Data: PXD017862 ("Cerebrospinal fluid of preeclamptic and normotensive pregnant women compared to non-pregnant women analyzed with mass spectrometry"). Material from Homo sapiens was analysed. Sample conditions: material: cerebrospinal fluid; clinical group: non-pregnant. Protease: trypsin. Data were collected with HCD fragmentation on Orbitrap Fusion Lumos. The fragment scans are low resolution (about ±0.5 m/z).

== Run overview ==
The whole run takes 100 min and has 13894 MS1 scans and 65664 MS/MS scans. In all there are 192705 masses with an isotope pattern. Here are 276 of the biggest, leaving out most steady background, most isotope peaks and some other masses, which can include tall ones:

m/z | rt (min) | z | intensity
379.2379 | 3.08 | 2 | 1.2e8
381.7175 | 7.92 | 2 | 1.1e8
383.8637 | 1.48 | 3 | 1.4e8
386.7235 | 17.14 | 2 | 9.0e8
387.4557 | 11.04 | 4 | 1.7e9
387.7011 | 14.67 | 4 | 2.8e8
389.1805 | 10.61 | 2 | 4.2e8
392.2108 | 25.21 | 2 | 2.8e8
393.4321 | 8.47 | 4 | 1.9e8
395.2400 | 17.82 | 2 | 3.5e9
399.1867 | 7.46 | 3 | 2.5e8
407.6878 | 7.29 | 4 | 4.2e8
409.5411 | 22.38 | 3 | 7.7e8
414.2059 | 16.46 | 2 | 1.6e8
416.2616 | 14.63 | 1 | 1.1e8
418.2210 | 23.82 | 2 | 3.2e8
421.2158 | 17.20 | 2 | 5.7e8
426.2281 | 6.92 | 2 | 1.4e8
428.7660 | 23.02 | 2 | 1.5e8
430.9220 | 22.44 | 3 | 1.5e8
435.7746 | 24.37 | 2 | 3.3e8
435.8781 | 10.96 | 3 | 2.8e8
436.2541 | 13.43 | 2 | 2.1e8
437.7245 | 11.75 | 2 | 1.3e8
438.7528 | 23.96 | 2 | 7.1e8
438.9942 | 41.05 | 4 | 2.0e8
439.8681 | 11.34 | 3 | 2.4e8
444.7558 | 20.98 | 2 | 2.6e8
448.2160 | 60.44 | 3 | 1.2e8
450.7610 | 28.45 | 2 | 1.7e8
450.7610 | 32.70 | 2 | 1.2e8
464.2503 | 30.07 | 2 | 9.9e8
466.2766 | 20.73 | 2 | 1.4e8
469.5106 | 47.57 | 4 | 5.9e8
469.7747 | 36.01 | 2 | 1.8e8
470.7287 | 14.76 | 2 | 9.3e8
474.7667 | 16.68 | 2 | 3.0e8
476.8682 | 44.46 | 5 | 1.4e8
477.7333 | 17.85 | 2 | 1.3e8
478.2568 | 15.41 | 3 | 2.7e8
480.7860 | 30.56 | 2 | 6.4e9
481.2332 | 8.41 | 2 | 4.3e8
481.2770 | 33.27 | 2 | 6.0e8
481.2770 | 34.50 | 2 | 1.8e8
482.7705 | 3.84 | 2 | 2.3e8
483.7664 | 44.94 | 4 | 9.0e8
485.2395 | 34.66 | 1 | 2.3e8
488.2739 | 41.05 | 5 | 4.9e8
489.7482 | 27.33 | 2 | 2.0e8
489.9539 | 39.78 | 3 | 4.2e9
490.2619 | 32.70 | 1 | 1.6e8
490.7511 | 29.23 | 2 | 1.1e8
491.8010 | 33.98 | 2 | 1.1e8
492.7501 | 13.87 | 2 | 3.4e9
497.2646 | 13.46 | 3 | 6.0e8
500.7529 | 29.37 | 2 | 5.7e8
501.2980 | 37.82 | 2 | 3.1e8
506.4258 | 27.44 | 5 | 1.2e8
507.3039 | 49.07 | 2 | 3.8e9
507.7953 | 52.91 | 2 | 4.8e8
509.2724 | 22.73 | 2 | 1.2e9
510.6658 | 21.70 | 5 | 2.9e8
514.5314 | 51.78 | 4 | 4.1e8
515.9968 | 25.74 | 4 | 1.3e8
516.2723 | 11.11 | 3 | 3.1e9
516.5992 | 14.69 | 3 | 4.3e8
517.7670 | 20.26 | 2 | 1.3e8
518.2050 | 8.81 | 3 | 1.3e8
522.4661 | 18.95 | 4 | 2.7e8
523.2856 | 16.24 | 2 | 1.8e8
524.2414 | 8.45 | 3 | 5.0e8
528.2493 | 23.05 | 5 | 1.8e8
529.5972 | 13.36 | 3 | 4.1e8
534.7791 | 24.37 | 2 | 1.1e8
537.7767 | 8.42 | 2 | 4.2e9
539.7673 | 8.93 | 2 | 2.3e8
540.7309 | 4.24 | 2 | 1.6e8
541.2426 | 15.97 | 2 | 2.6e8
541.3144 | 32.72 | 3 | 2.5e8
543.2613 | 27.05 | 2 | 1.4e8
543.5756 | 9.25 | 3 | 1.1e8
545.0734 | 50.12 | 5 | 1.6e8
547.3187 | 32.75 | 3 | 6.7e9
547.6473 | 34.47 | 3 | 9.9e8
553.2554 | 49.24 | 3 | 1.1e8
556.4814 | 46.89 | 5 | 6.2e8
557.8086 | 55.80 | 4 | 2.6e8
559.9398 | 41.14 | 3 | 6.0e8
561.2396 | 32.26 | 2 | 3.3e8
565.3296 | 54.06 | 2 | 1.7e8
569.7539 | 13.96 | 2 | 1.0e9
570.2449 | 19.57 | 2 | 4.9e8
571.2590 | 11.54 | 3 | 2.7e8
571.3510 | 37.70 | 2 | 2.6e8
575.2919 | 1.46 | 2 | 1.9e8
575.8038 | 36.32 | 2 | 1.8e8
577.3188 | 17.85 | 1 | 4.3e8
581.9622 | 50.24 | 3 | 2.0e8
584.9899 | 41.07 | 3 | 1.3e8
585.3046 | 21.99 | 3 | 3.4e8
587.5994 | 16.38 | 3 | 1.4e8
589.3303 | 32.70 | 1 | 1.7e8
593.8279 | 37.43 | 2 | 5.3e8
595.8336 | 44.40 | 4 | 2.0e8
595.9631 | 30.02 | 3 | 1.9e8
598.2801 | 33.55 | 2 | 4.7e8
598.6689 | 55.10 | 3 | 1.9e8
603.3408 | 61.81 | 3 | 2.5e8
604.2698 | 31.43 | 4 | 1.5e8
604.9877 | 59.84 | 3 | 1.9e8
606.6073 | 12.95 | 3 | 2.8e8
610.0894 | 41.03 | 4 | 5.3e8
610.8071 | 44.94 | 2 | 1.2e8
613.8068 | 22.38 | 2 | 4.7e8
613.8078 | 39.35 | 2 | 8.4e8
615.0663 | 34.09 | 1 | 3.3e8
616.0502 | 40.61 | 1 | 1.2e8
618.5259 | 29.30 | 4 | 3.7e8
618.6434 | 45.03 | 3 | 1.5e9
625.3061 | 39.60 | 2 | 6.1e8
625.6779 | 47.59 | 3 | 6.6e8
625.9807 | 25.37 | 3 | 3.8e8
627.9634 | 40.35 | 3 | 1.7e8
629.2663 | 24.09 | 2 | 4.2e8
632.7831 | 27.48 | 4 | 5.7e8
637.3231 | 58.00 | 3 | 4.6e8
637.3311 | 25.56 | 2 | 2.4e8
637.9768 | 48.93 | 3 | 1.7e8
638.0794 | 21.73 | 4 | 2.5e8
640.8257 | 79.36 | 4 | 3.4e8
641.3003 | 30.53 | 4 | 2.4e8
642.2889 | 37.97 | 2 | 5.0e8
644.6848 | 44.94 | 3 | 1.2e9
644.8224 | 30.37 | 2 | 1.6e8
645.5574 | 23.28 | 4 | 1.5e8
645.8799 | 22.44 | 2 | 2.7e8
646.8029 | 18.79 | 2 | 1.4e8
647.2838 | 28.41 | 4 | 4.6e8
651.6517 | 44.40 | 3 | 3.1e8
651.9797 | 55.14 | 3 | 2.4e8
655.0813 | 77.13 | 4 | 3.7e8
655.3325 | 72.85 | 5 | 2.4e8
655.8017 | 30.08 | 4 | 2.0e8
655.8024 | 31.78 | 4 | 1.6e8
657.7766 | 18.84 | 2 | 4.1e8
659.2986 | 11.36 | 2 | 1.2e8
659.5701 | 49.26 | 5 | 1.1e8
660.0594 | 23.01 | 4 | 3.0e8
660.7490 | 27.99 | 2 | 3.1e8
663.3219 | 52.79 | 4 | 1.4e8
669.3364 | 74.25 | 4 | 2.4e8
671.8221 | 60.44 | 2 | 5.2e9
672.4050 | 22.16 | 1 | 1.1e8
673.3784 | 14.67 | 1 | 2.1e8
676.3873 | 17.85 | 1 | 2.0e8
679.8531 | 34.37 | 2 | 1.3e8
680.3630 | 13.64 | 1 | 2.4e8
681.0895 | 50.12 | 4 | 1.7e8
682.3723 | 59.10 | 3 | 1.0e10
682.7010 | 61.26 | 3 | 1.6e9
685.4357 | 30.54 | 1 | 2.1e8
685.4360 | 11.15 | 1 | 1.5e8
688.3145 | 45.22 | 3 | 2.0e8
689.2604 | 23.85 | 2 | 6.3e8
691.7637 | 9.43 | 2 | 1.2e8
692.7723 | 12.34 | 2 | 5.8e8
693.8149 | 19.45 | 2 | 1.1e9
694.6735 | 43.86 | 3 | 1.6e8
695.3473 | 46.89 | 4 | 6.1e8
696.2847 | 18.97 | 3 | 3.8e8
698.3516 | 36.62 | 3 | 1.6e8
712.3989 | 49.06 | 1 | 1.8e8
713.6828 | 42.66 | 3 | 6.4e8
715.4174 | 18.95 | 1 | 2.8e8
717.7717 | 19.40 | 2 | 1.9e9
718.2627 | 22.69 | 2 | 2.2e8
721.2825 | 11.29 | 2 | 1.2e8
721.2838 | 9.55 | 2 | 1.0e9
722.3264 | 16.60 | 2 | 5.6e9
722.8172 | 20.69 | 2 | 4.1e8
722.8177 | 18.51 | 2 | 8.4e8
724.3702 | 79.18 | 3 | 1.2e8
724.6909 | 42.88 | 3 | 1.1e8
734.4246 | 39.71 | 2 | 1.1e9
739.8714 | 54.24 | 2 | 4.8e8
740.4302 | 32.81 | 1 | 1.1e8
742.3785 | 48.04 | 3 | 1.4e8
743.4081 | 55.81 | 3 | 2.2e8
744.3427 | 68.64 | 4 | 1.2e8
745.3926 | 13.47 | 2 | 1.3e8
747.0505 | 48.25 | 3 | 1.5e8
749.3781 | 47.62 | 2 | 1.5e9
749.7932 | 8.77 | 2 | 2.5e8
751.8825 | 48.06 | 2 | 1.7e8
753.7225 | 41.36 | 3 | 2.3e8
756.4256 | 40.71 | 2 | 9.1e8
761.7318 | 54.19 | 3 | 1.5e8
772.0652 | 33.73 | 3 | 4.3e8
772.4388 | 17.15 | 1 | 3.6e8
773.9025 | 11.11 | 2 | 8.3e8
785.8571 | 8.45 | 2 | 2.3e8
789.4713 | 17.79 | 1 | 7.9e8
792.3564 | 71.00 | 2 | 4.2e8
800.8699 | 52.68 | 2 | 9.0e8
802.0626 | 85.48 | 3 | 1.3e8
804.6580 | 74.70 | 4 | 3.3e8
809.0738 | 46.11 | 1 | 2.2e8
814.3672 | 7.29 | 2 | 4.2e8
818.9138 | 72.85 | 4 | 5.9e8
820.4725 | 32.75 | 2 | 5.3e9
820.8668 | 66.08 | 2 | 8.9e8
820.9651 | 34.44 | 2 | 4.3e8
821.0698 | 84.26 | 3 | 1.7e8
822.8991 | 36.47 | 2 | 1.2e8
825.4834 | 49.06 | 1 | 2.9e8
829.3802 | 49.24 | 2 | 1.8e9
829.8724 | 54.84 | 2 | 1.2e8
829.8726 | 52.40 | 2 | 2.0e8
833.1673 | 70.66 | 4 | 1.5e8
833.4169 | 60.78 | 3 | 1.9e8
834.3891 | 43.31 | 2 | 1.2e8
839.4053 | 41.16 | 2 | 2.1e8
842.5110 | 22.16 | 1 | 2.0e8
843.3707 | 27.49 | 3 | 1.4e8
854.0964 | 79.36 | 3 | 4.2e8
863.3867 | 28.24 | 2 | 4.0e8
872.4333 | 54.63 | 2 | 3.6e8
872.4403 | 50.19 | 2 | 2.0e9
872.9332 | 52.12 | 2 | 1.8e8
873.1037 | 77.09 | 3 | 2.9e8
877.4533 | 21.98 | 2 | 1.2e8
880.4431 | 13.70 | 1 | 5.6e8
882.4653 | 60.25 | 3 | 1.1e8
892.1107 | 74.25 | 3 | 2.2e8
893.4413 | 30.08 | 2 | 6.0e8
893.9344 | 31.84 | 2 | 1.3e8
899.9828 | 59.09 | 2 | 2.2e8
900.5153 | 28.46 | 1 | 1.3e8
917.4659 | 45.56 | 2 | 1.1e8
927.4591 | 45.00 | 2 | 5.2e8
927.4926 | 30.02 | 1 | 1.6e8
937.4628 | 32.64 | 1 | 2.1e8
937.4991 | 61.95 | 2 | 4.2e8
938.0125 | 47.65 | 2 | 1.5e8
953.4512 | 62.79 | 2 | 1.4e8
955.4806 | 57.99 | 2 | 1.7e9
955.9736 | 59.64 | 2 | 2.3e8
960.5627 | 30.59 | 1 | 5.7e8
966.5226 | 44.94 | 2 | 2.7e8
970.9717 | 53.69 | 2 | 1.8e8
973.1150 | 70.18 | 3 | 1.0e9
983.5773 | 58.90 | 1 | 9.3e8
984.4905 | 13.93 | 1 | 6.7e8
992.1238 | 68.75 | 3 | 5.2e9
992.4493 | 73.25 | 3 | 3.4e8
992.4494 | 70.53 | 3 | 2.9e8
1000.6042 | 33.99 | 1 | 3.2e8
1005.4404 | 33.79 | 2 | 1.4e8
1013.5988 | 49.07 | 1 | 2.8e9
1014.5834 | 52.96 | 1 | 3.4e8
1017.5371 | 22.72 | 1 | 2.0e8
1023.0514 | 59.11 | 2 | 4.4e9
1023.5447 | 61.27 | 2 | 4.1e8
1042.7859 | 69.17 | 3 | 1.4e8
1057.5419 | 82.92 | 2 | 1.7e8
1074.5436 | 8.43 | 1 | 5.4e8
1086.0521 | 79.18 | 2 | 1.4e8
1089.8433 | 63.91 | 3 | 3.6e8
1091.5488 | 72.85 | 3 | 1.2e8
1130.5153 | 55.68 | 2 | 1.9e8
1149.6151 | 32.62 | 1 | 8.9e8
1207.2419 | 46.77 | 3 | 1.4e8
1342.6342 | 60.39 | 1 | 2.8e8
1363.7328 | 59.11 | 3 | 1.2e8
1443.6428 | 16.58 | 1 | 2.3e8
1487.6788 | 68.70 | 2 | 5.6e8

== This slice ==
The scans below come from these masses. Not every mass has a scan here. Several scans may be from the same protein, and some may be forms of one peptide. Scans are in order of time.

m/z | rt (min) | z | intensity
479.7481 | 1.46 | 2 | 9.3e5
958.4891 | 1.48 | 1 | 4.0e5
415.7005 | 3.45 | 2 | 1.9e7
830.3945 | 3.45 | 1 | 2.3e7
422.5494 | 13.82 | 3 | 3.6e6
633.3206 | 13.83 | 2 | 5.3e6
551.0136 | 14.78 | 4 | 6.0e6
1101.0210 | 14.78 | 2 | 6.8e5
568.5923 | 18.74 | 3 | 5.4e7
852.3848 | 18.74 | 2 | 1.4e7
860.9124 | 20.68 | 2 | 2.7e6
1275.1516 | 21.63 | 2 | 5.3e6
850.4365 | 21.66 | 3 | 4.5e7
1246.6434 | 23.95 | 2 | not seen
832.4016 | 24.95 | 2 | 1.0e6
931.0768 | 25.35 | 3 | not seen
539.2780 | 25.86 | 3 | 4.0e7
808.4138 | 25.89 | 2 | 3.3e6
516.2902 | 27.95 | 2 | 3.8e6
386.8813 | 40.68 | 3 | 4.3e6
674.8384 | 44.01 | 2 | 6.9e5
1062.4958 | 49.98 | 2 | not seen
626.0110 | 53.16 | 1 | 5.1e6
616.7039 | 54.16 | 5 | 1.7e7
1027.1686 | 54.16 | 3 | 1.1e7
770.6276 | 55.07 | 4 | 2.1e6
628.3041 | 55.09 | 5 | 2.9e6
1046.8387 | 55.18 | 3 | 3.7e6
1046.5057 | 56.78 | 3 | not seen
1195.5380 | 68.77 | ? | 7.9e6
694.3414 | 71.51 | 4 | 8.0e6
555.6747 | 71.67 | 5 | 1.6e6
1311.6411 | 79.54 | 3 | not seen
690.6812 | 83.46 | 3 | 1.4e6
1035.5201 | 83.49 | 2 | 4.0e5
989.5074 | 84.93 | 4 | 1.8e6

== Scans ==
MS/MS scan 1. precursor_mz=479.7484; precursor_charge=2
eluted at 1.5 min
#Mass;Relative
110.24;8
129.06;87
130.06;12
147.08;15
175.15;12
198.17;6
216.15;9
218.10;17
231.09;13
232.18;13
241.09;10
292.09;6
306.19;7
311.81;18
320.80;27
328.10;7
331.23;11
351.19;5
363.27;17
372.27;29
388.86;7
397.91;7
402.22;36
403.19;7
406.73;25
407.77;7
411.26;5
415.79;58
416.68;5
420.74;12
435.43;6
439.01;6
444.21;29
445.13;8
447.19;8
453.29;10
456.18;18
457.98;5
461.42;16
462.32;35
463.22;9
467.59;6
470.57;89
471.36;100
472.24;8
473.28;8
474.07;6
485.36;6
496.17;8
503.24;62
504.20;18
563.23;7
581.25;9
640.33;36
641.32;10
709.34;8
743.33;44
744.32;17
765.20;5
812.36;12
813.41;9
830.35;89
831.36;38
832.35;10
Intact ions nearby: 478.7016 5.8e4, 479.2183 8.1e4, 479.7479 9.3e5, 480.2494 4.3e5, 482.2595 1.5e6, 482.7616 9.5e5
Labelled peaks: 830.35: y8; 470.57: precursor-H2O++; 503.24: y5; 415.79: y8++; 743.33: y7; 831.36: y8 iso1; 402.22: y4; 640.33: y6; 372.27: y7++; 320.80: y6++; 456.18: b4; 504.20: y5 iso1; 744.32: y7 iso1; 812.36: y8-H2O; 175.15: y1; 331.23: y3; 641.32: y6 iso1; 216.15: b2; 709.34: b7-H2O; 403.19: y4 iso1; 198.17: b2-H2O; 485.36: y5-H2O
Best hit: KSCHTAVGR (0.99)

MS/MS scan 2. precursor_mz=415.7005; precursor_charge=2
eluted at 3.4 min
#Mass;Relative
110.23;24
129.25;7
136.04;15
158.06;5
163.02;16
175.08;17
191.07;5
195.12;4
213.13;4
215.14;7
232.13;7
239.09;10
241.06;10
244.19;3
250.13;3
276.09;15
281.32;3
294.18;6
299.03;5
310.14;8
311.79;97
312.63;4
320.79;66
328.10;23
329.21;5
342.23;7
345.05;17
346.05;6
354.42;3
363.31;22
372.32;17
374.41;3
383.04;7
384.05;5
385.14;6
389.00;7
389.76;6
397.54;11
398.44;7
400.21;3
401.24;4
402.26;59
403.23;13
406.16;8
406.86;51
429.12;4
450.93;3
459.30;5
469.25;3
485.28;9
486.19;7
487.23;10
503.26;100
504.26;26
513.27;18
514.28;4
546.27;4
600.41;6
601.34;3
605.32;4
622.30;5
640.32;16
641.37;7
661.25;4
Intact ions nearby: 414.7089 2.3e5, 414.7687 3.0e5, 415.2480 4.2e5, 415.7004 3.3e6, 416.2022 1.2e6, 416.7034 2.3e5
Labelled peaks: 503.26: y5; 311.79: y6-H2O++; 320.79: y6++; 402.26: y4; 406.86: precursor-H2O++; 504.26: y5 iso1; 328.10: b3; 363.31: y7-H2O++; 175.08: y1; 372.32: y7++; 345.05: y3; 163.02: a2; 640.32: y6; 403.23: y4 iso1; 485.28: y5-H2O; 310.14: b3-H2O; 641.37: y6 iso1; 232.13: y2; 622.30: y6-H2O; 158.06: y1-NH3; 191.07: b2; 429.12: b4
Best hit: SCHTGLGR (0.99)

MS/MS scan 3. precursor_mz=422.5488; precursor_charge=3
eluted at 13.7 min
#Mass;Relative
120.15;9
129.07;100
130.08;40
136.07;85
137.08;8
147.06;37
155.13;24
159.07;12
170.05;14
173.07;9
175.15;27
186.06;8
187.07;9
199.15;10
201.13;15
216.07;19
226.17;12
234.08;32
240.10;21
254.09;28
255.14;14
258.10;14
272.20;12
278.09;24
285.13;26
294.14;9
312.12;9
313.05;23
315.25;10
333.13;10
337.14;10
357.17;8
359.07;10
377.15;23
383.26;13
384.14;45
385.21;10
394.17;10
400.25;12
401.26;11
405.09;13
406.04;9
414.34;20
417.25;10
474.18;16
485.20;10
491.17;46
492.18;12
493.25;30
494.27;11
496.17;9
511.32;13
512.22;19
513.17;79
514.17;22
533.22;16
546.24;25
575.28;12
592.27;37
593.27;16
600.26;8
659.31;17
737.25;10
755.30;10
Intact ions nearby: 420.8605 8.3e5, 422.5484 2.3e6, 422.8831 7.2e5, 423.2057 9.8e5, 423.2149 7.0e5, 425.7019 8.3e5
Labelled peaks: 136.07: Imm-Y; 491.17: y4; 384.14: a4; 592.27: y5; 493.25: b5-H2O; 175.15: y1; 546.24: b10++; 278.09: y2; 377.15: y3; 240.10: b2-H2O; 593.27: y5 iso1; 474.18: y4-NH3; 258.10: b2; 511.32: b5; 492.18: y4 iso1; 494.27: b5-H2O iso1; 755.30: y6; 337.14: b3-H2O; 394.17: b4-H2O
Best hit: EKPGVYTNVCR (0.99)

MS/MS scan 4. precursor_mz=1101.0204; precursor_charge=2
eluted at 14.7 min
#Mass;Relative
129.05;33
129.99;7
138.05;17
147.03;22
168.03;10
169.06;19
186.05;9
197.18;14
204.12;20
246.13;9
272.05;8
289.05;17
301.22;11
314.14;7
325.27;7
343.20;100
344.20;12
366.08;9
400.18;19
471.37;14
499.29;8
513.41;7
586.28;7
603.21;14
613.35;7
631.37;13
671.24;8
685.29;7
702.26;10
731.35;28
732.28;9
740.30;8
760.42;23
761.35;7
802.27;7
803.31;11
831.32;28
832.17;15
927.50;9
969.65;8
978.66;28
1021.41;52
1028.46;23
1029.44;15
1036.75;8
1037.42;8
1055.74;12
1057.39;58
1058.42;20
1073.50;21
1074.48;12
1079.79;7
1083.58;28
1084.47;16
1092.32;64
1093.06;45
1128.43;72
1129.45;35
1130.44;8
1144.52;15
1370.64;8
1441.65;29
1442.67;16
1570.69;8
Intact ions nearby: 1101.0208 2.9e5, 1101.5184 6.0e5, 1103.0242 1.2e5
Labelled peaks: 343.20: y3; 1128.43: b10; 1092.32: precursor-H2O++; 1057.39: b9; 1129.45: b10 iso1; 129.05: y1-H2O; 1441.65: b13; 978.66: y17-H2O++ or b17++; 831.32: b7; 760.42: y6; 147.03: y1; 1073.50: y9; 1058.42: b9 iso1; 1442.67: b13 iso1; 832.17: b7 iso1; 1144.52: y10; 471.37: y4; 631.37: y5; 1074.48: y9 iso1; 803.31: a7; 246.13: y2; 366.08: b3-H2O; 671.24: b6; 1570.69: b14; 1370.64: y12; 613.35: y5-H2O; 513.41: b4; 761.35: y6 iso1; 325.27: y3-H2O
Best hit: NLREGTC[Carbamidomethyl]PEAPTDEC[Carbamidomethyl]KPVK (0.99)

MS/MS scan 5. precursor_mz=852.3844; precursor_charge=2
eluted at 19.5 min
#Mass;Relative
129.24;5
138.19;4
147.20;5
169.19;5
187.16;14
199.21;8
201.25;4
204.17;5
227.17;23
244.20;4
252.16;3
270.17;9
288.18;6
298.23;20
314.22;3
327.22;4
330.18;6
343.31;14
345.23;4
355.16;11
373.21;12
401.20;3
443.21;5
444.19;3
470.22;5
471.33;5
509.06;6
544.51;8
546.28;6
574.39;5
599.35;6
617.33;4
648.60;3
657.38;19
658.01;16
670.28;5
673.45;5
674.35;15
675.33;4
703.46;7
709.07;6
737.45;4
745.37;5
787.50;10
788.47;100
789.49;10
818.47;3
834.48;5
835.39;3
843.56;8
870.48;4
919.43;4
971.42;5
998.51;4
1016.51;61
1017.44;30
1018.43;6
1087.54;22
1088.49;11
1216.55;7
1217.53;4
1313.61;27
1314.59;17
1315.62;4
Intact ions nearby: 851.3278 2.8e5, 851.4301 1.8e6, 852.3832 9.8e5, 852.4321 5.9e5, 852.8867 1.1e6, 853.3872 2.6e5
Relative to scan 4, the neutral mass is about 497.27 Da lighter. Recurring here: that scan's y1, y3 and y4.
Labelled peaks: 1016.51: y9; 1017.44: y9 iso1; 1313.61: y12; 1087.54: y10; 657.38: y12++; 1314.59: y12 iso1; 187.16: b2; 343.31: y3; 373.21: b4-H2O; 1088.49: y10 iso1; 270.17: b3-H2O; 843.56: precursor-H2O++; 544.51: y10++; 703.46: y6; 1216.55: y11; 599.35: b6-H2O; 288.18: b3; 709.07: y13++; 470.22: b5-H2O; 574.39: y5; 169.19: b2-H2O; 147.20: y1; 670.28: b7-H2O; 471.33: y4; 1217.53: y11 iso1; 919.43: y8; 998.51: y9-H2O; 617.33: b6; 818.47: y7
Best hit: EGTCPEAPTDECKPVK (0.99)

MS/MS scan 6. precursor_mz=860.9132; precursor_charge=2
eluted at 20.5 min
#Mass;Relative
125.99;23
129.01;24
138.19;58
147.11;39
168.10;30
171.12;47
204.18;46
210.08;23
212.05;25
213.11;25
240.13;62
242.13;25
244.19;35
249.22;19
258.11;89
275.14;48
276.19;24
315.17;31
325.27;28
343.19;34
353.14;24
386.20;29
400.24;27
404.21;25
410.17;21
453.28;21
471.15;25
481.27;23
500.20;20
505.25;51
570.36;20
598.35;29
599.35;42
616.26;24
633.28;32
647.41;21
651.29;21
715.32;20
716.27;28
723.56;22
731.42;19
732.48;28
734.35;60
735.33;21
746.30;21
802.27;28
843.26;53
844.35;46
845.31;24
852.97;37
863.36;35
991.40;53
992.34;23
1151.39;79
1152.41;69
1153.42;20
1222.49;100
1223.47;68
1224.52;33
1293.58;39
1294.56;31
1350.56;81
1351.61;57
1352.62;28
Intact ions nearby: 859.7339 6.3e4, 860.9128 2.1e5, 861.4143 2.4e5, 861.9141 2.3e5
Labelled peaks: 1222.49: y11; 258.11: b3; 1350.56: y13; 1151.39: y10; 1152.41: y10 iso1; 1223.47: y11 iso1; 240.13: b3-H2O; 734.35: y7; 1351.61: y13 iso1; 991.40: y9; 505.25: y5; 275.14: y3; 171.12: b2; 1293.58: y12; 147.11: y1; 343.19: a4; 633.28: y6; 1294.56: y12 iso1; 386.20: y4-H2O; 716.27: y7-H2O; 732.48: y14++; 400.24: a5; 404.21: y4; 129.01: y1-H2O; 616.26: y6-NH3; 353.14: b4-H2O; 481.27: b6-H2O; 992.34: y9 iso1; 647.41: y12++; 410.17: b5-H2O; 735.33: y7 iso1; 570.36: b7
Best hit: LGSLGAAC[Carbamidomethyl]EQTQTEGAK (0.99)

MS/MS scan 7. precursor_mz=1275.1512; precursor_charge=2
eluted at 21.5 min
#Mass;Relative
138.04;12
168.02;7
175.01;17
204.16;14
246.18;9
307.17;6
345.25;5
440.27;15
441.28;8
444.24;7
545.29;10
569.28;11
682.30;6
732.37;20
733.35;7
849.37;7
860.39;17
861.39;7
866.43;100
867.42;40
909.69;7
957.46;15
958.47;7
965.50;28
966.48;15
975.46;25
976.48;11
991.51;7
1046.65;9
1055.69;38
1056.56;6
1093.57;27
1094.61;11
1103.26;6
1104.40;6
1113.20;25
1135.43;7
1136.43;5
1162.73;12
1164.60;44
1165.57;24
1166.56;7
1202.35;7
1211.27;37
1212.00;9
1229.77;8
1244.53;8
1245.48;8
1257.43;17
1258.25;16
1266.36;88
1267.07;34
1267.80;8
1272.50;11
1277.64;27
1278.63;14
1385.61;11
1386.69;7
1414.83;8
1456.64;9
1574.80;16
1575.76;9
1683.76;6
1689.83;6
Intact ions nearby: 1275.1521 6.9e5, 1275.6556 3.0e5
Labelled peaks: 866.43: y8; 1266.36: precursor-H2O++; 1164.60: y11; 867.42: y8 iso1; 1055.69: y18++; 1211.27: y21++; 1267.07: precursor-NH3++; 965.50: y9; 1093.57: y10; 1277.64: y12; 1113.20: y19++; 975.46: b8; 1165.57: y11 iso1; 732.37: b6; 175.01: y1; 860.39: b7; 1574.80: y14; 966.48: y9 iso1; 957.46: b8-H2O; 440.27: b4; 1278.63: y12 iso1; 1162.73: y20++; 569.28: b5; 1272.50: b10; 1094.61: y10 iso1; 1385.61: b11; 976.48: b8 iso1; 545.29: y5; 1456.64: b12; 246.18: y2; 1046.65: y18-H2O++; 1575.76: y14 iso1; 1414.83: y13; 1244.53: a10; 1135.43: b9; 909.69: y16++; 1386.69: b11 iso1; 733.35: b6 iso1; 444.24: y4; 849.37: y8-NH3; 861.39: b7 iso1; 682.30: y6; 1683.76: b14; 307.17: b3-H2O; 1689.83: y15; 345.25: y3; 1136.43: b9 iso1
Best hit: KPVDEYKDC[Carbamidomethyl]HLAQVPSHTVVAR (0.99)

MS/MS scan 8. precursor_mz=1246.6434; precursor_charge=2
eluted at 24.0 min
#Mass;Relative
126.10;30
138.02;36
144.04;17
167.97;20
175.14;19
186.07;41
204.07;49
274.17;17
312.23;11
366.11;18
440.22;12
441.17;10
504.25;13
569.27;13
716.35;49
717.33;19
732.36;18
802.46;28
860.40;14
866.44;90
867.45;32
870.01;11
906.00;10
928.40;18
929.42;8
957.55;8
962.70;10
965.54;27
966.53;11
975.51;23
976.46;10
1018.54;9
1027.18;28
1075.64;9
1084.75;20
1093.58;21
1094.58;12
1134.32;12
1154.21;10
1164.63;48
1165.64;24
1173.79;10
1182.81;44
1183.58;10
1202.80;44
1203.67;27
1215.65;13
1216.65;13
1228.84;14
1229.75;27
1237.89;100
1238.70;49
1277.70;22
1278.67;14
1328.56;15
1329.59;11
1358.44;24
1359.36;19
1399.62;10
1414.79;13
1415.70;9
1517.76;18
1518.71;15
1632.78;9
Relative to scan 7, this peptide measures about 57.02 Da lighter. Recurring here: scan 7's b8, y1, y8, y9, y10, y11, y12 and y13. Shifted by that mass: scan 7's b10 to 1215.65, b11 to 1328.56, b12 to 1399.62, y14 to 1517.76, y15 to 1632.78.
Labelled peaks: 1237.89: precursor-H2O++; 866.44: y8; 1164.63: y11; 1182.81: y21++; 867.45: y8 iso1; 1027.18: y18++; 965.54: y9; 1165.64: y11 iso1; 975.51: b8; 1277.70: y12; 1093.58: y10; 1084.75: y19++; 175.14: y1; 732.36: b6; 1517.76: y14; 1328.56: b11; 1518.71: y14 iso1; 1278.67: y12 iso1; 860.40: b7; 569.27: b5; 1414.79: y13; 1215.65: b10; 1094.58: y10 iso1; 1134.32: y20++; 440.22: b4; 1329.59: b11 iso1; 966.53: y9 iso1; 976.46: b8 iso1; 1399.62: b12; 962.70: y17++; 906.00: b16++; 1415.70: y13 iso1; 1632.78: y15; 1075.64: y10-H2O or y19-H2O++; 957.55: b8-H2O
Best hit: KPVDEYKDCHLAQVPSHTVVAR (0.99)

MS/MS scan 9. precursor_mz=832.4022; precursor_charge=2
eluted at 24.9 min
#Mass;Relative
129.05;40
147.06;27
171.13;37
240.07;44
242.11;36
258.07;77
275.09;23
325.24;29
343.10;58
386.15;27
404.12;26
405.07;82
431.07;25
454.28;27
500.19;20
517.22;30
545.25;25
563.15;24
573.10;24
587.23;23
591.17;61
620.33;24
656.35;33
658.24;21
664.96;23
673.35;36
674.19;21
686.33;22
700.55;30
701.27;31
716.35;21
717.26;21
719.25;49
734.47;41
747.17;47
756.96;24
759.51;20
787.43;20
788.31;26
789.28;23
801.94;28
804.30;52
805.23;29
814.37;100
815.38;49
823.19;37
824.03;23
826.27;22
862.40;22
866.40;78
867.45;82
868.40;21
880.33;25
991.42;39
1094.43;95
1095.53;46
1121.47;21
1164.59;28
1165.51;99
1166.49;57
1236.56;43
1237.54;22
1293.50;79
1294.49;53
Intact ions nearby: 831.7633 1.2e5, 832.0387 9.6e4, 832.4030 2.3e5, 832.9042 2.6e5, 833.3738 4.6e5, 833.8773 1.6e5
Compared with scan 6, the neutral mass is about 57.02 Da lighter. Shared peaks include that scan's b2, b3, y1, y3, y4, y7 and y9. Shifted by that mass: that scan's y10 to 1094.43, y11 to 1165.51, y12 to 1236.56, y13 to 1293.50.
Labelled peaks: 1165.51: y11; 1094.43: y10; 1293.50: y13; 258.07: b3; 1166.49: y11 iso1; 1294.49: y13 iso1; 1095.53: y10 iso1; 240.07: b3-H2O; 1236.56: y12; 734.47: y7; 129.05: y1-H2O; 991.42: y9; 171.13: b2; 823.19: precursor-H2O++; 673.35: b8; 147.06: y1; 386.15: y4-H2O; 404.12: y4; 275.09: y3; 1237.54: y12 iso1; 862.40: y8; 716.35: y7-H2O; 674.19: b8 iso1
Best hit: LGSLGAACEQTQTEGAK (0.99)

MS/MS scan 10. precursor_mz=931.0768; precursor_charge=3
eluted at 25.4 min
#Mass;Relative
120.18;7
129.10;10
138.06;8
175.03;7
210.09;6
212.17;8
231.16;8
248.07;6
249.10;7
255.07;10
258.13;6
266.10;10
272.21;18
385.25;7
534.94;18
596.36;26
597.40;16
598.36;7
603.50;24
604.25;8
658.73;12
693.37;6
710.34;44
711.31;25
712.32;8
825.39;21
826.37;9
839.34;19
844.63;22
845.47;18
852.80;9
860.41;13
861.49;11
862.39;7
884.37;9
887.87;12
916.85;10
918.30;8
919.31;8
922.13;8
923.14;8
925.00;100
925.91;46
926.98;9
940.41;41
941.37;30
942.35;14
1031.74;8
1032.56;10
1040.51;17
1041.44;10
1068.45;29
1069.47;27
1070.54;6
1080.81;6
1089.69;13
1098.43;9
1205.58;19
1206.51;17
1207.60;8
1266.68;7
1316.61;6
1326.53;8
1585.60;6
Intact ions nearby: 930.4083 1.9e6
Labelled peaks: none made
Best hit: unassigned

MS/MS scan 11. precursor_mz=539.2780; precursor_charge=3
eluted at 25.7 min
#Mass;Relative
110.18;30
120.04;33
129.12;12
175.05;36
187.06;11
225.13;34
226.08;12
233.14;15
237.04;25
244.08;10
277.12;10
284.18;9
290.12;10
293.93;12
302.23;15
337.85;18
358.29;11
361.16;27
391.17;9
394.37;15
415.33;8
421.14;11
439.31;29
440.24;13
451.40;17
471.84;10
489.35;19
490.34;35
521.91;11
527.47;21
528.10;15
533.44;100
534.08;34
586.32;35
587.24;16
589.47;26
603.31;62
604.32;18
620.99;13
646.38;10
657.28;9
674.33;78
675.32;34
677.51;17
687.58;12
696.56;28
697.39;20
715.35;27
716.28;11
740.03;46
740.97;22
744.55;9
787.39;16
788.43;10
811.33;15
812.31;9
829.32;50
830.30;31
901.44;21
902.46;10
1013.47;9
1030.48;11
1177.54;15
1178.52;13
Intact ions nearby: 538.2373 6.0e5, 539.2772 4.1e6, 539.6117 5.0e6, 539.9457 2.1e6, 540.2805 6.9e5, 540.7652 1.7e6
Labelled peaks: 533.44: precursor-H2O+++; 674.33: y6; 603.31: y5; 829.32: b7; 740.03: y13++; 175.05: y1; 586.32: b5; 675.32: y6 iso1; 225.13: b2; 120.04: Imm-F; 830.30: b7 iso1; 439.31: b4; 696.56: y12++; 715.35: b6; 361.16: y3; 589.47: y10++; 901.44: y8; 489.35: y4; 337.85: y6++; 604.32: y5 iso1; 451.40: y8++; 787.39: y7; 587.24: b5 iso1; 302.23: y5++; 394.37: y7++; 811.33: b7-H2O; 1177.54: y10; 1178.52: y10 iso1; 293.93: b5++; 716.28: b6 iso1; 1030.48: y9; 421.14: b4-H2O; 358.29: b6++; 788.43: y7 iso1; 902.46: y8 iso1; 290.12: y2; 471.84: b8++; 1013.47: b9; 657.28: y6-NH3; 812.31: b7-H2O iso1; 415.33: b7++
Best hit: HSTIFENLANKADR (0.99)

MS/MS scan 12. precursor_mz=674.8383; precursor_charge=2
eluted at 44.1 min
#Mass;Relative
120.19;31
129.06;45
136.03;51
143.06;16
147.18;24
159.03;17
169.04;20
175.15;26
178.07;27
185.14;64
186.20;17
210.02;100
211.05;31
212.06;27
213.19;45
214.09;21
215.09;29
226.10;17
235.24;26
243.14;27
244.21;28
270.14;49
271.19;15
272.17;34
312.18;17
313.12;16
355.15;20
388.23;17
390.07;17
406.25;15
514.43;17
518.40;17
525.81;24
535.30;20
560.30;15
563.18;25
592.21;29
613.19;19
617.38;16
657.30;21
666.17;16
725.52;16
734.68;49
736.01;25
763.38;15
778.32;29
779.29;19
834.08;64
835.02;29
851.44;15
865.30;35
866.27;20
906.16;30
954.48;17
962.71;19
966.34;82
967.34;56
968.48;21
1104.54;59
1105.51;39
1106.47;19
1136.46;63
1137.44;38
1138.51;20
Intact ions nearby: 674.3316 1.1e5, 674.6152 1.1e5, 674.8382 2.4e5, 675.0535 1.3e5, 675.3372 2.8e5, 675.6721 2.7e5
Labelled peaks: 966.34: y9; 185.14: a2; 1136.46: y11; 967.34: y9 iso1; 270.14: b3; 213.19: b2; 1137.44: y11 iso1; 865.30: y8; 592.21: y6; 778.32: y7; 175.15: y1; 866.27: y8 iso1; 535.30: y5; 355.15: a4; 159.03: Imm-W; 388.23: y4-H2O; 406.25: y4
Best hit: LVGITSWGEGCAR (0.99)

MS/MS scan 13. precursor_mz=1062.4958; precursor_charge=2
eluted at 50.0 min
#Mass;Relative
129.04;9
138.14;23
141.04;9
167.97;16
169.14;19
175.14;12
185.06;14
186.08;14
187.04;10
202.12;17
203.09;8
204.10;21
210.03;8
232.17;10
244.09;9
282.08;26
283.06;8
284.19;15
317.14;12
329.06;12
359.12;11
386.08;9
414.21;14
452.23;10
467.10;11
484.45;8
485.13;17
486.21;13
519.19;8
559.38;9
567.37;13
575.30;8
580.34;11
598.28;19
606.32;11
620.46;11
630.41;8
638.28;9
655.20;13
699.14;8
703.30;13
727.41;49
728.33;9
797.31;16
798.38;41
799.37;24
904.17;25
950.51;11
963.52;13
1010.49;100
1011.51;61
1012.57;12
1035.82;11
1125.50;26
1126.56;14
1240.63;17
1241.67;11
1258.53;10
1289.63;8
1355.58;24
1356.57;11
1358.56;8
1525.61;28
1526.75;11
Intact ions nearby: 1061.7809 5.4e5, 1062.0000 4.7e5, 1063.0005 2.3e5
Labelled peaks: 1010.49: y10; 1011.51: y10 iso1; 727.41: y7; 798.38: y8; 1525.61: y15; 1125.50: y11; 904.17: y18++; 1355.58: y13; 799.37: y8 iso1; 598.28: b6; 485.13: b5; 202.12: b2; 1240.63: y12; 185.06: b2-NH3; 1126.56: y11 iso1; 414.21: b4; 655.20: b7; 175.14: y1; 317.14: b3; 1526.75: y15 iso1; 1241.67: y12 iso1; 467.10: b5-H2O; 359.12: y3; 1356.57: y13 iso1; 580.34: b6-H2O; 386.08: a4; 559.38: y5; 638.28: b7-NH3; 728.33: y7 iso1; 630.41: y6
Best hit: NSDPALGLDDDPDAPAAQ[Deamidated]LAR with an M+1 precursor (0.90)

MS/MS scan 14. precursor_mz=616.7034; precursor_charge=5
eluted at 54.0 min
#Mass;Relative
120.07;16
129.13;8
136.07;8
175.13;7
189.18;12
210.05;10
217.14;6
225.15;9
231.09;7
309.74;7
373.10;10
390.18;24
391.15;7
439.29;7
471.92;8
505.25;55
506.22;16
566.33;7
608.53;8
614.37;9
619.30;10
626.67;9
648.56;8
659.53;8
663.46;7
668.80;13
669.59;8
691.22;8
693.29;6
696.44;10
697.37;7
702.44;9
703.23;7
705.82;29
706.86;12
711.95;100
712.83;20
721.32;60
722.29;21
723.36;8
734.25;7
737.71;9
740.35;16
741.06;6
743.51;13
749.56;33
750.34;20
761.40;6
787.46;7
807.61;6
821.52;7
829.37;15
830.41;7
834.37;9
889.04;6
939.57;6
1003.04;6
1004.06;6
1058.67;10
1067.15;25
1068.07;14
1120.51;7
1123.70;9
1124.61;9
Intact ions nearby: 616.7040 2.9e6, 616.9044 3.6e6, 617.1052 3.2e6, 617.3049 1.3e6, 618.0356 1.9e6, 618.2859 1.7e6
Compared with scan 11, this peptide measures about 1463.67 Da heavier. Recurring here: that scan's b2, b4, b7, b8++ and y1.
Labelled peaks: 711.95: b18+++; 721.32: y6; 505.25: y4; 749.56: b19+++; 1067.15: b18++; 390.18: y3; 722.29: y6 iso1; 120.07: Imm-F; 506.22: y4 iso1; 829.37: b7; 668.80: b17+++; 373.10: y3-NH3; 1123.70: b19++; 225.15: b2; 614.37: b16+++; 834.37: y7; 471.92: b8++; 136.07: Imm-Y; 830.41: b7 iso1; 309.74: y5++; 391.15: y3 iso1; 439.29: b4; 175.13: y1
Best hit: HSTIFENLANKADRDQYELLCLDNTR (0.99)

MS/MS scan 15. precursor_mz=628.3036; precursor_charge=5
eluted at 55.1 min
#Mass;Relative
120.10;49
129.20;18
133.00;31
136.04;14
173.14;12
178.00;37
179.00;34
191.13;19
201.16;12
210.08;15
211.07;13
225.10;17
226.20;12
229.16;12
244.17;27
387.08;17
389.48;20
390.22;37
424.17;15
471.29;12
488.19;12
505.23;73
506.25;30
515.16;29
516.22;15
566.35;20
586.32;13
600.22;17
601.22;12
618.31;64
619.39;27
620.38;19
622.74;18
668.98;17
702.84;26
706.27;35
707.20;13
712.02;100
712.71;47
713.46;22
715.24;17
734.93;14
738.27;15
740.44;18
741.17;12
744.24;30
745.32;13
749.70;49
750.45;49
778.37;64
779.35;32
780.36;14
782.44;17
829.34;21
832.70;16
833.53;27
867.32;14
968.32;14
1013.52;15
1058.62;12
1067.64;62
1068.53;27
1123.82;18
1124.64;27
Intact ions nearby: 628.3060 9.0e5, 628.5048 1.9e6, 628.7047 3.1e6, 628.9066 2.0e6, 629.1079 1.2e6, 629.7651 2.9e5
Labelled peaks: 712.02: b18+++; 505.23: y4; 618.31: y5; 778.37: y6; 1067.64: b18++; 749.70: b19+++; 120.10: Imm-F; 390.22: y3; 779.35: y6 iso1; 506.25: y4 iso1; 619.39: y5 iso1; 829.34: b7; 600.22: y5-H2O; 715.24: b6; 225.10: b2; 1013.52: b9; 136.04: Imm-Y; 586.32: b5; 488.19: y4-NH3; 1058.62: b18-H2O++
Best hit: HSTIFENLANKADRDQ[Deamidated]YELLC[Carbamidomethyl]LDNTR (0.40); alternatively HSTIFENLANKADR[Deamidated]DQYELLC[Carbamidomethyl]LDNTR (0.30); alternatively HSTIFENLAN[Deamidated]KADRDQYELLC[Carbamidomethyl]LDNTR (0.25)

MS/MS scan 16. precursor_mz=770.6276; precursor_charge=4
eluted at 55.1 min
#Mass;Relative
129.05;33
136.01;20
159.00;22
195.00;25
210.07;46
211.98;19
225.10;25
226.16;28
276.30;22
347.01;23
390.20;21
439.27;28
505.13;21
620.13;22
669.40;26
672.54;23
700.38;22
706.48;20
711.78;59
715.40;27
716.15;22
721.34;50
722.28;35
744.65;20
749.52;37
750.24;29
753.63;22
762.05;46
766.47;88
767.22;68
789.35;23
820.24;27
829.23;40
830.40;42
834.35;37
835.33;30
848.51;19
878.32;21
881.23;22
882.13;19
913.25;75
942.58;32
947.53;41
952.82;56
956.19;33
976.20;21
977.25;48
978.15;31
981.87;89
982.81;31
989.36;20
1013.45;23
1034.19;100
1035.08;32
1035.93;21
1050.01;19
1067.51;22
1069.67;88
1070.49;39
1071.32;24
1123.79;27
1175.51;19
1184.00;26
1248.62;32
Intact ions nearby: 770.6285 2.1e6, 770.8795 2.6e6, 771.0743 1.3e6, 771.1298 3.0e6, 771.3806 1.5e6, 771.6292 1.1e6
Same neutral mass as scan 14, at another charge. Shared peaks include that scan's b7, b18+++, b19++, b19+++, y3, y4, y6 and y7.
Labelled peaks: 1034.19: y17++; 981.87: y25+++; 766.47: precursor-H2O++++; 1069.67: y18++; 913.25: y15++; 711.78: b18+++; 952.82: y24+++; 721.34: y6; 977.25: y16++; 947.53: y8; 829.23: b7; 834.35: y7; 749.52: b19+++; 942.58: b8; 439.27: b4; 715.40: b6; 1123.79: b19++; 820.24: y13++; 225.10: b2; 1013.45: b9; 789.35: y20+++; 276.30: y2; 881.23: y22+++; 390.20: y3; 505.13: y4; 136.01: Imm-Y
Best hit: HSTIFENLANKADRDQYELLCLDNTR (0.99)

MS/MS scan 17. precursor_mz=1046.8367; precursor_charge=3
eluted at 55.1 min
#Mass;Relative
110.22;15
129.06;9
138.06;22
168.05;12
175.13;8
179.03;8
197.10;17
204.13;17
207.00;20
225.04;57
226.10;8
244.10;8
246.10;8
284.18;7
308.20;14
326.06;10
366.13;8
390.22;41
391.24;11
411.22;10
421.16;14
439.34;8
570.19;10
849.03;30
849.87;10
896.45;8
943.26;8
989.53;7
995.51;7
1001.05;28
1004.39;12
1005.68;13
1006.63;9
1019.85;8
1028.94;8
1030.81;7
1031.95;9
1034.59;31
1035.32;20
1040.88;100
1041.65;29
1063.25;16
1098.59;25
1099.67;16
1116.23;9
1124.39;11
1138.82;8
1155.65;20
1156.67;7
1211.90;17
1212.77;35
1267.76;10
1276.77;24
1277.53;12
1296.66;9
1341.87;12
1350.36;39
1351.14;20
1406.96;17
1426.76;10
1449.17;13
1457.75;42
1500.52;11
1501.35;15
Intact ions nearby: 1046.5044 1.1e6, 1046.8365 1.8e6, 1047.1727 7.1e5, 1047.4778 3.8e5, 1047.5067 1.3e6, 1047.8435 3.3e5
Labelled peaks: 1040.88: precursor-H2O+++; 225.04: b2; 390.22: y3; 1350.36: y22++; 849.03: y13++; 1001.05: y25+++; 1098.59: y18++; 1276.77: y21++; 207.00: b2-H2O; 1211.90: y20++; 197.10: a2; 1406.96: y23++; 1063.25: y17++; 110.22: Imm-H; 308.20: b3-H2O; 421.16: b4-H2O; 1004.39: y8; 1500.52: y25++; 1124.39: b19++; 391.24: y3 iso1; 326.06: b3; 1267.76: y21-H2O++; 411.22: a4; 1296.66: y10; 439.34: b4; 175.13: y1; 995.51: b9-H2O
Best hit: HSTIFENLANKADRDQ[Deamidated]YELLC[Carbamidomethyl]LDNTR with an M+1 precursor (0.45); alternatively HSTIFENLAN[Deamidated]KADRDQYELLC[Carbamidomethyl]LDNTR with an M+1 precursor (0.25); alternatively HSTIFENLAN[Deamidated]KADRDQ[Deamidated]YELLC[Carbamidomethyl]LDNTR (0.10)

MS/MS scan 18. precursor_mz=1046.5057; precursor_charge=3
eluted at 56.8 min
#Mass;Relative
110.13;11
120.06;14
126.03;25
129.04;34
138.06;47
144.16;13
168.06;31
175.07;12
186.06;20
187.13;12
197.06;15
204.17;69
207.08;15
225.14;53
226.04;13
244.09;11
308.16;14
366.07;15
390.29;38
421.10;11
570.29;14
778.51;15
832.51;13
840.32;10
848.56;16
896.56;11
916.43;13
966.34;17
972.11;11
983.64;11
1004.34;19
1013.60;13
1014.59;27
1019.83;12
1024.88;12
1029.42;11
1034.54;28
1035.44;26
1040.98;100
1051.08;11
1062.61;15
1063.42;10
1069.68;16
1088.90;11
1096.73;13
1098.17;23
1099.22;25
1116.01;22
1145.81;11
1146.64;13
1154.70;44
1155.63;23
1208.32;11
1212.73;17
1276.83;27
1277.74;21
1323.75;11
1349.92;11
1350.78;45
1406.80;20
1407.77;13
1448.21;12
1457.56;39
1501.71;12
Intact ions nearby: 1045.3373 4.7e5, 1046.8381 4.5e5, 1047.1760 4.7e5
Against scan 16, the neutral mass is about 58.01 Da heavier. Recurring here: that scan's b2 and y3. Moved by the same mass, divided by the ion's charge: that scan's y24+++ to 972.11.
Labelled peaks: 1040.98: precursor-H2O+++; 225.14: b2; 1154.70: y19++; 1457.56: y24++; 390.29: y3; 1014.59: b9; 1276.83: y21++; 1098.17: y18++; 1406.80: y23++ or y11-H2O; 1004.34: y8; 848.56: y13++ or b15-H2O++; 207.08: b2-H2O; 1062.61: y17++; 197.06: a2; 778.51: y6; 308.16: b3-H2O; 120.06: Imm-F; 175.07: y1; 110.13: Imm-H; 1145.81: y19-H2O++; 972.11: y24+++
Best hit: HSTIFEN[Deamidated]LANKADRDQYELLC[Carbamidomethyl]LDNTR (0.70); alternatively HSTIFENLANKADRDQ[Deamidated]YELLC[Carbamidomethyl]LDNTR (0.05)

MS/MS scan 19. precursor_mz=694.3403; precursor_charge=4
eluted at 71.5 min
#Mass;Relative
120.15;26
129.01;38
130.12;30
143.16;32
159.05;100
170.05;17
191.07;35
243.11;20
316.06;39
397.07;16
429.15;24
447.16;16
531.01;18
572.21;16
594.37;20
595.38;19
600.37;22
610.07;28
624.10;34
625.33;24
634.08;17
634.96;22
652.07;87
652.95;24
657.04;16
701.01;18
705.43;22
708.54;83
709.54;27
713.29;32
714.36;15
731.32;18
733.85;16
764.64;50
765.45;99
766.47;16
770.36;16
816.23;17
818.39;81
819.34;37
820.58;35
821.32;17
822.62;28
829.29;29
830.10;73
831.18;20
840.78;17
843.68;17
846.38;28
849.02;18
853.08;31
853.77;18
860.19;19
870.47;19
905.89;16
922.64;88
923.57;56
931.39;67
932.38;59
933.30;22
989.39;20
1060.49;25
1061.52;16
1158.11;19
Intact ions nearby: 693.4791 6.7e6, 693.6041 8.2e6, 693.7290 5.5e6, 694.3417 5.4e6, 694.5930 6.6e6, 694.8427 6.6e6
Labelled peaks: 159.05: Imm-W; 922.64: y15++; 652.07: y11++; 708.54: y12++; 818.39: b8; 931.39: b9; 764.64: y13++; 129.01: y1-H2O; 819.34: b8 iso1; 191.07: a2; 624.10: b11++; 853.08: y22+++; 829.29: y14++; 120.15: Imm-F; 1060.49: y9; 429.15: y4-H2O; 705.43: b7; 594.37: y5; 989.39: y8; 860.19: y7; 731.32: y6; 531.01: y9++; 849.02: b15-H2O++; 447.16: y4; 572.21: b6-H2O; 1061.52: y9 iso1
Best hit: SMGGKEDLIWELLNQAQ[Deamidated]EHFGKDK (0.95)

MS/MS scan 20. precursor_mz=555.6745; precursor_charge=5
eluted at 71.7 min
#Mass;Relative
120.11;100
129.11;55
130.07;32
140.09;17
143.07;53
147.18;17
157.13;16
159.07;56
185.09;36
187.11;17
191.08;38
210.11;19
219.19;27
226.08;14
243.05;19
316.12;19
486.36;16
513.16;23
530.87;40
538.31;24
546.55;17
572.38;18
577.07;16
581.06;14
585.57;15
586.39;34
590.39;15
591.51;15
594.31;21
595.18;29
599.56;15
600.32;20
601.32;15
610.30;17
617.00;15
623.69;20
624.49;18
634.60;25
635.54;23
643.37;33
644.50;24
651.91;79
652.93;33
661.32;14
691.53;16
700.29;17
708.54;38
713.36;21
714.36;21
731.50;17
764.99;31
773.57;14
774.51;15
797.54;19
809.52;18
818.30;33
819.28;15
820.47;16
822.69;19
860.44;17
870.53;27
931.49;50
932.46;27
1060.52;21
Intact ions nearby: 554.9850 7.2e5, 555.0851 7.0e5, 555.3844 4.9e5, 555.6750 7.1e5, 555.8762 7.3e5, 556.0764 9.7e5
Same neutral mass as scan 19, at another charge and at about the same time. The peaks in common include that scan's y5, y6, y7, y9, y9++, y11++, y12++ and y13++.
Labelled peaks: 120.11: Imm-F; 651.91: y11++; 159.07: Imm-W; 129.11: y1-H2O; 931.49: b9; 530.87: y9++; 708.54: y12++; 191.08: a2; 818.30: b8; 764.99: y13++; 219.19: b2; 932.46: b9 iso1; 594.31: y5; 713.36: y6-H2O; 1060.52: y9; 572.38: b6-H2O; 860.44: y7; 731.50: y6; 147.18: y1; 590.39: b6; 819.28: b8 iso1
Best hit: SMGGKEDLIWELLNQAQ[Deamidated]EHFGKDK (0.90)

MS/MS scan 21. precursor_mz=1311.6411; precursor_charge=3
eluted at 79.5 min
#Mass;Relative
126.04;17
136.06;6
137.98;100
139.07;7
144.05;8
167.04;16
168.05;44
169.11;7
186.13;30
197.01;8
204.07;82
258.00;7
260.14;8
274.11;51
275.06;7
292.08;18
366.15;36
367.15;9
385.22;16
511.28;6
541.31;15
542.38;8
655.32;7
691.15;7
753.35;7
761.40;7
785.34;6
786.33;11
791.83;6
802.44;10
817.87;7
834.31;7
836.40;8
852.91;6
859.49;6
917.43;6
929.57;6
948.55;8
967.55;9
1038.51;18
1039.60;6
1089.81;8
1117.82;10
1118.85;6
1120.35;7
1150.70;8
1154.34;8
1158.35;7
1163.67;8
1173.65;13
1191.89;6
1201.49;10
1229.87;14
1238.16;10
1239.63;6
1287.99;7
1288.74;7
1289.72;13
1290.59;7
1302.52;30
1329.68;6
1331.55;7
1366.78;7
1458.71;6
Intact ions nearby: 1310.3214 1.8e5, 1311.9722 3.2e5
Labelled peaks: 168.05: b3-H2O; 186.13: b3; 1302.52: y23++; 1038.51: b11; 385.22: b5-NH3; 541.31: y5; 1173.65: a12; 1289.72: y12; 786.33: b15++; 1201.49: b12; 1117.82: y10; 967.55: b10; 260.14: y2; 836.40: b9-H2O; 753.35: b8; 1290.59: y12 iso1; 655.32: y6; 1039.60: b11 iso1; 1329.68: b13; 136.06: Imm-Y; 1458.71: b14; 929.57: y8-H2O; 1118.85: y10 iso1
Best hit: GGASEHITTLAYQELPTADLMQEWGDAVQ[Deamidated]YNPAIIK with an M+1 precursor (0.70); alternatively GGASEHITTLAYQELPTADLMQ[Deamidated]EWGDAVQYNPAIIK with an M+1 precursor (0.10)

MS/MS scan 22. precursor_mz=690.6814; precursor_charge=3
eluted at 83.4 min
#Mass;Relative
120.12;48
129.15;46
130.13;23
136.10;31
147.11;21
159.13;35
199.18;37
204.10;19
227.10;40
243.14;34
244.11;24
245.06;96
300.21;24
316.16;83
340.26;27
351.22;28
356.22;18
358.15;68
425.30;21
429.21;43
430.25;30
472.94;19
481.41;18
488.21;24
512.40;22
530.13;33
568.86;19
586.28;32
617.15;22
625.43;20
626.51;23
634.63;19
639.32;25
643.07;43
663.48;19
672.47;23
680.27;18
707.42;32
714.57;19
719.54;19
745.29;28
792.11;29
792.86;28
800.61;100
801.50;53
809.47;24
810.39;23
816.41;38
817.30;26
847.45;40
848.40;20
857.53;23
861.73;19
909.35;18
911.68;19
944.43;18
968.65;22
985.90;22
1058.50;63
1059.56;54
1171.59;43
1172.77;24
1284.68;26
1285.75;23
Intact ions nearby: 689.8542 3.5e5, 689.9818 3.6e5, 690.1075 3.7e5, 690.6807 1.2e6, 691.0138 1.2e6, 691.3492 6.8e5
Labelled peaks: 800.61: y13++; 245.06: b2; 358.15: b3; 1058.50: y9; 120.12: Imm-F; 129.15: y1-H2O; 1171.59: y10; 643.07: y11++; 429.21: y11+++; 227.10: b2-H2O; 816.41: y7; 159.13: Imm-W; 530.13: y9++; 586.28: y10++; 707.42: y12++; 792.11: b13++; 745.29: y6; 351.22: y3; 1284.68: y11; 639.32: b5-H2O; 1172.77: y10 iso1; 488.21: y4; 1285.75: y11 iso1; 147.11: y1; 472.94: y8++; 204.10: y2; 663.48: b11++; 944.43: y8
Best hit: EDLIWELLNQAQEHFGK (0.99)

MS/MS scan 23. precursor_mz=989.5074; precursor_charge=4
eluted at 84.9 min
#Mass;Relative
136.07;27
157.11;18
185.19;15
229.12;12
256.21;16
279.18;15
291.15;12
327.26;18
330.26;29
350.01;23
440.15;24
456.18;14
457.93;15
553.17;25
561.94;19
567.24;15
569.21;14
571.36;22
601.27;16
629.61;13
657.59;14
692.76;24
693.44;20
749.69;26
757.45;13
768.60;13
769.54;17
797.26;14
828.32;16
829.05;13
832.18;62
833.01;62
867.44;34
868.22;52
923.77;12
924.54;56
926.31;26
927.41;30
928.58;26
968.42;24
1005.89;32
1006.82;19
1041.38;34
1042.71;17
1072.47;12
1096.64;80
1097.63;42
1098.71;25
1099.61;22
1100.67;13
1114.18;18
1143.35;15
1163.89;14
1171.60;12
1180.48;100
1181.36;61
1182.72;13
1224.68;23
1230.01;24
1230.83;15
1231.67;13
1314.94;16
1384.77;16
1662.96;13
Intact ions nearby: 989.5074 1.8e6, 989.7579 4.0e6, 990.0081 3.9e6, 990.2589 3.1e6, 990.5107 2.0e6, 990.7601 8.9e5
Labelled peaks: 1180.48: y21++; 1096.64: y10; 832.18: y15++; 1097.63: y10 iso1; 1041.38: y19++; 867.44: y16++; 1005.89: y18++; 927.41: b10; 136.07: Imm-Y; 553.17: b6-H2O; 1230.01: y22++; 1224.68: y11; 571.36: b6; 157.11: a2; 327.26: b4; 601.27: y5; 256.21: b3; 1314.94: y24++; 1384.77: b15; 828.32: b9; 185.19: b2; 757.45: b8; 1662.96: y15; 291.15: y3
Best hit: AIAAN[Deamidated]EADAVTLDAGLVYDAYLAPNNLKPVVAEFYGSK (0.90)

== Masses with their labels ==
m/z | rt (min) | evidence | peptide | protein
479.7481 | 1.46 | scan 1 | KSCHTAVGR | TF
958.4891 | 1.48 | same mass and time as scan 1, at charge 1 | KSCHTAVGR | TF
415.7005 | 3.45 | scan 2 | SCHTGLGR | TF
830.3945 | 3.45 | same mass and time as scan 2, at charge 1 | SCHTGLGR | TF
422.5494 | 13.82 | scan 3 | EKPGVYTNVCR | KLK6
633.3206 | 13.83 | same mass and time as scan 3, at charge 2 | EKPGVYTNVCR | KLK6
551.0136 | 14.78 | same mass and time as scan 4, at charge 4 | NLREGTC[Carbamidomethyl]PEAPTDEC[Carbamidomethyl]KPVK | TF
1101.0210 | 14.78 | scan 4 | NLREGTC[Carbamidomethyl]PEAPTDEC[Carbamidomethyl]KPVK | TF
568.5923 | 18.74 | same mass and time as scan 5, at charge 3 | EGTCPEAPTDECKPVK | TF
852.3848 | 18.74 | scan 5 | EGTCPEAPTDECKPVK | TF
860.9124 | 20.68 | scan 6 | LGSLGAAC[Carbamidomethyl]EQTQTEGAK | C8A
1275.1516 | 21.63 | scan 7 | KPVDEYKDC[Carbamidomethyl]HLAQVPSHTVVAR | TF
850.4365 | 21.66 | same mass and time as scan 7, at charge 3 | KPVDEYKDC[Carbamidomethyl]HLAQVPSHTVVAR | TF
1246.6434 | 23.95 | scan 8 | KPVDEYKDCHLAQVPSHTVVAR | TF
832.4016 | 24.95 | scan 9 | LGSLGAACEQTQTEGAK | C8A
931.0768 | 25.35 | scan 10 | unassigned | -
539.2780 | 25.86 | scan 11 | HSTIFENLANKADR | TF
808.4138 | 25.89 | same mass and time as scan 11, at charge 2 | HSTIFENLANKADR | TF
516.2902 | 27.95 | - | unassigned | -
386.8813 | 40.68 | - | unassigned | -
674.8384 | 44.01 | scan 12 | LVGITSWGEGCAR | KLKB1
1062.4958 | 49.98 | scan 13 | NSDPALGLDDDPDAPAAQ[Deamidated]LAR with an M+1 precursor | PCSK1N
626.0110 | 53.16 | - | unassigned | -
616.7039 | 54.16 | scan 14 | HSTIFENLANKADRDQYELLCLDNTR | TF
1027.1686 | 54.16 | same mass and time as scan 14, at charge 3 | HSTIFENLANKADRDQYELLCLDNTR | TF
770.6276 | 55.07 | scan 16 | HSTIFENLANKADRDQYELLCLDNTR | TF
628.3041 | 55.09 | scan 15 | HSTIFENLANKADRDQ[Deamidated]YELLC[Carbamidomethyl]LDNTR (site uncertain) | TF
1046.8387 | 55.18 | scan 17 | HSTIFENLANKADRDQ[Deamidated]YELLC[Carbamidomethyl]LDNTR with an M+1 precursor (uncertain) | TF
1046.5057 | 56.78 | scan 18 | HSTIFEN[Deamidated]LANKADRDQYELLC[Carbamidomethyl]LDNTR (uncertain) | TF, if the peptide is right
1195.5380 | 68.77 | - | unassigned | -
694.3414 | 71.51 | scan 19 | SMGGKEDLIWELLNQAQ[Deamidated]EHFGKDK | TF
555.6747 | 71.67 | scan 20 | SMGGKEDLIWELLNQAQ[Deamidated]EHFGKDK | TF
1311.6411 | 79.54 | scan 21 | GGASEHITTLAYQELPTADLMQEWGDAVQ[Deamidated]YNPAIIK with an M+1 precursor (uncertain) | C8B
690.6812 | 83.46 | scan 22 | EDLIWELLNQAQEHFGK | TF
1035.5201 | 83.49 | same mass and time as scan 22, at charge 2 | EDLIWELLNQAQEHFGK | TF
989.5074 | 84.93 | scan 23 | AIAAN[Deamidated]EADAVTLDAGLVYDAYLAPNNLKPVVAEFYGSK | TF

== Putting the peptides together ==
- Scans 1, 2, 4, 5, 7, 8, 11, 14, 15, 16, 17, 19, 20, 22 and 23: 10 peptides of Serotransferrin (TF, P02787). These scans cover residues 70-107, 136-143, 226-297, 344-362 and 467-475 of its 698 residues. Scan 18 may belong here too.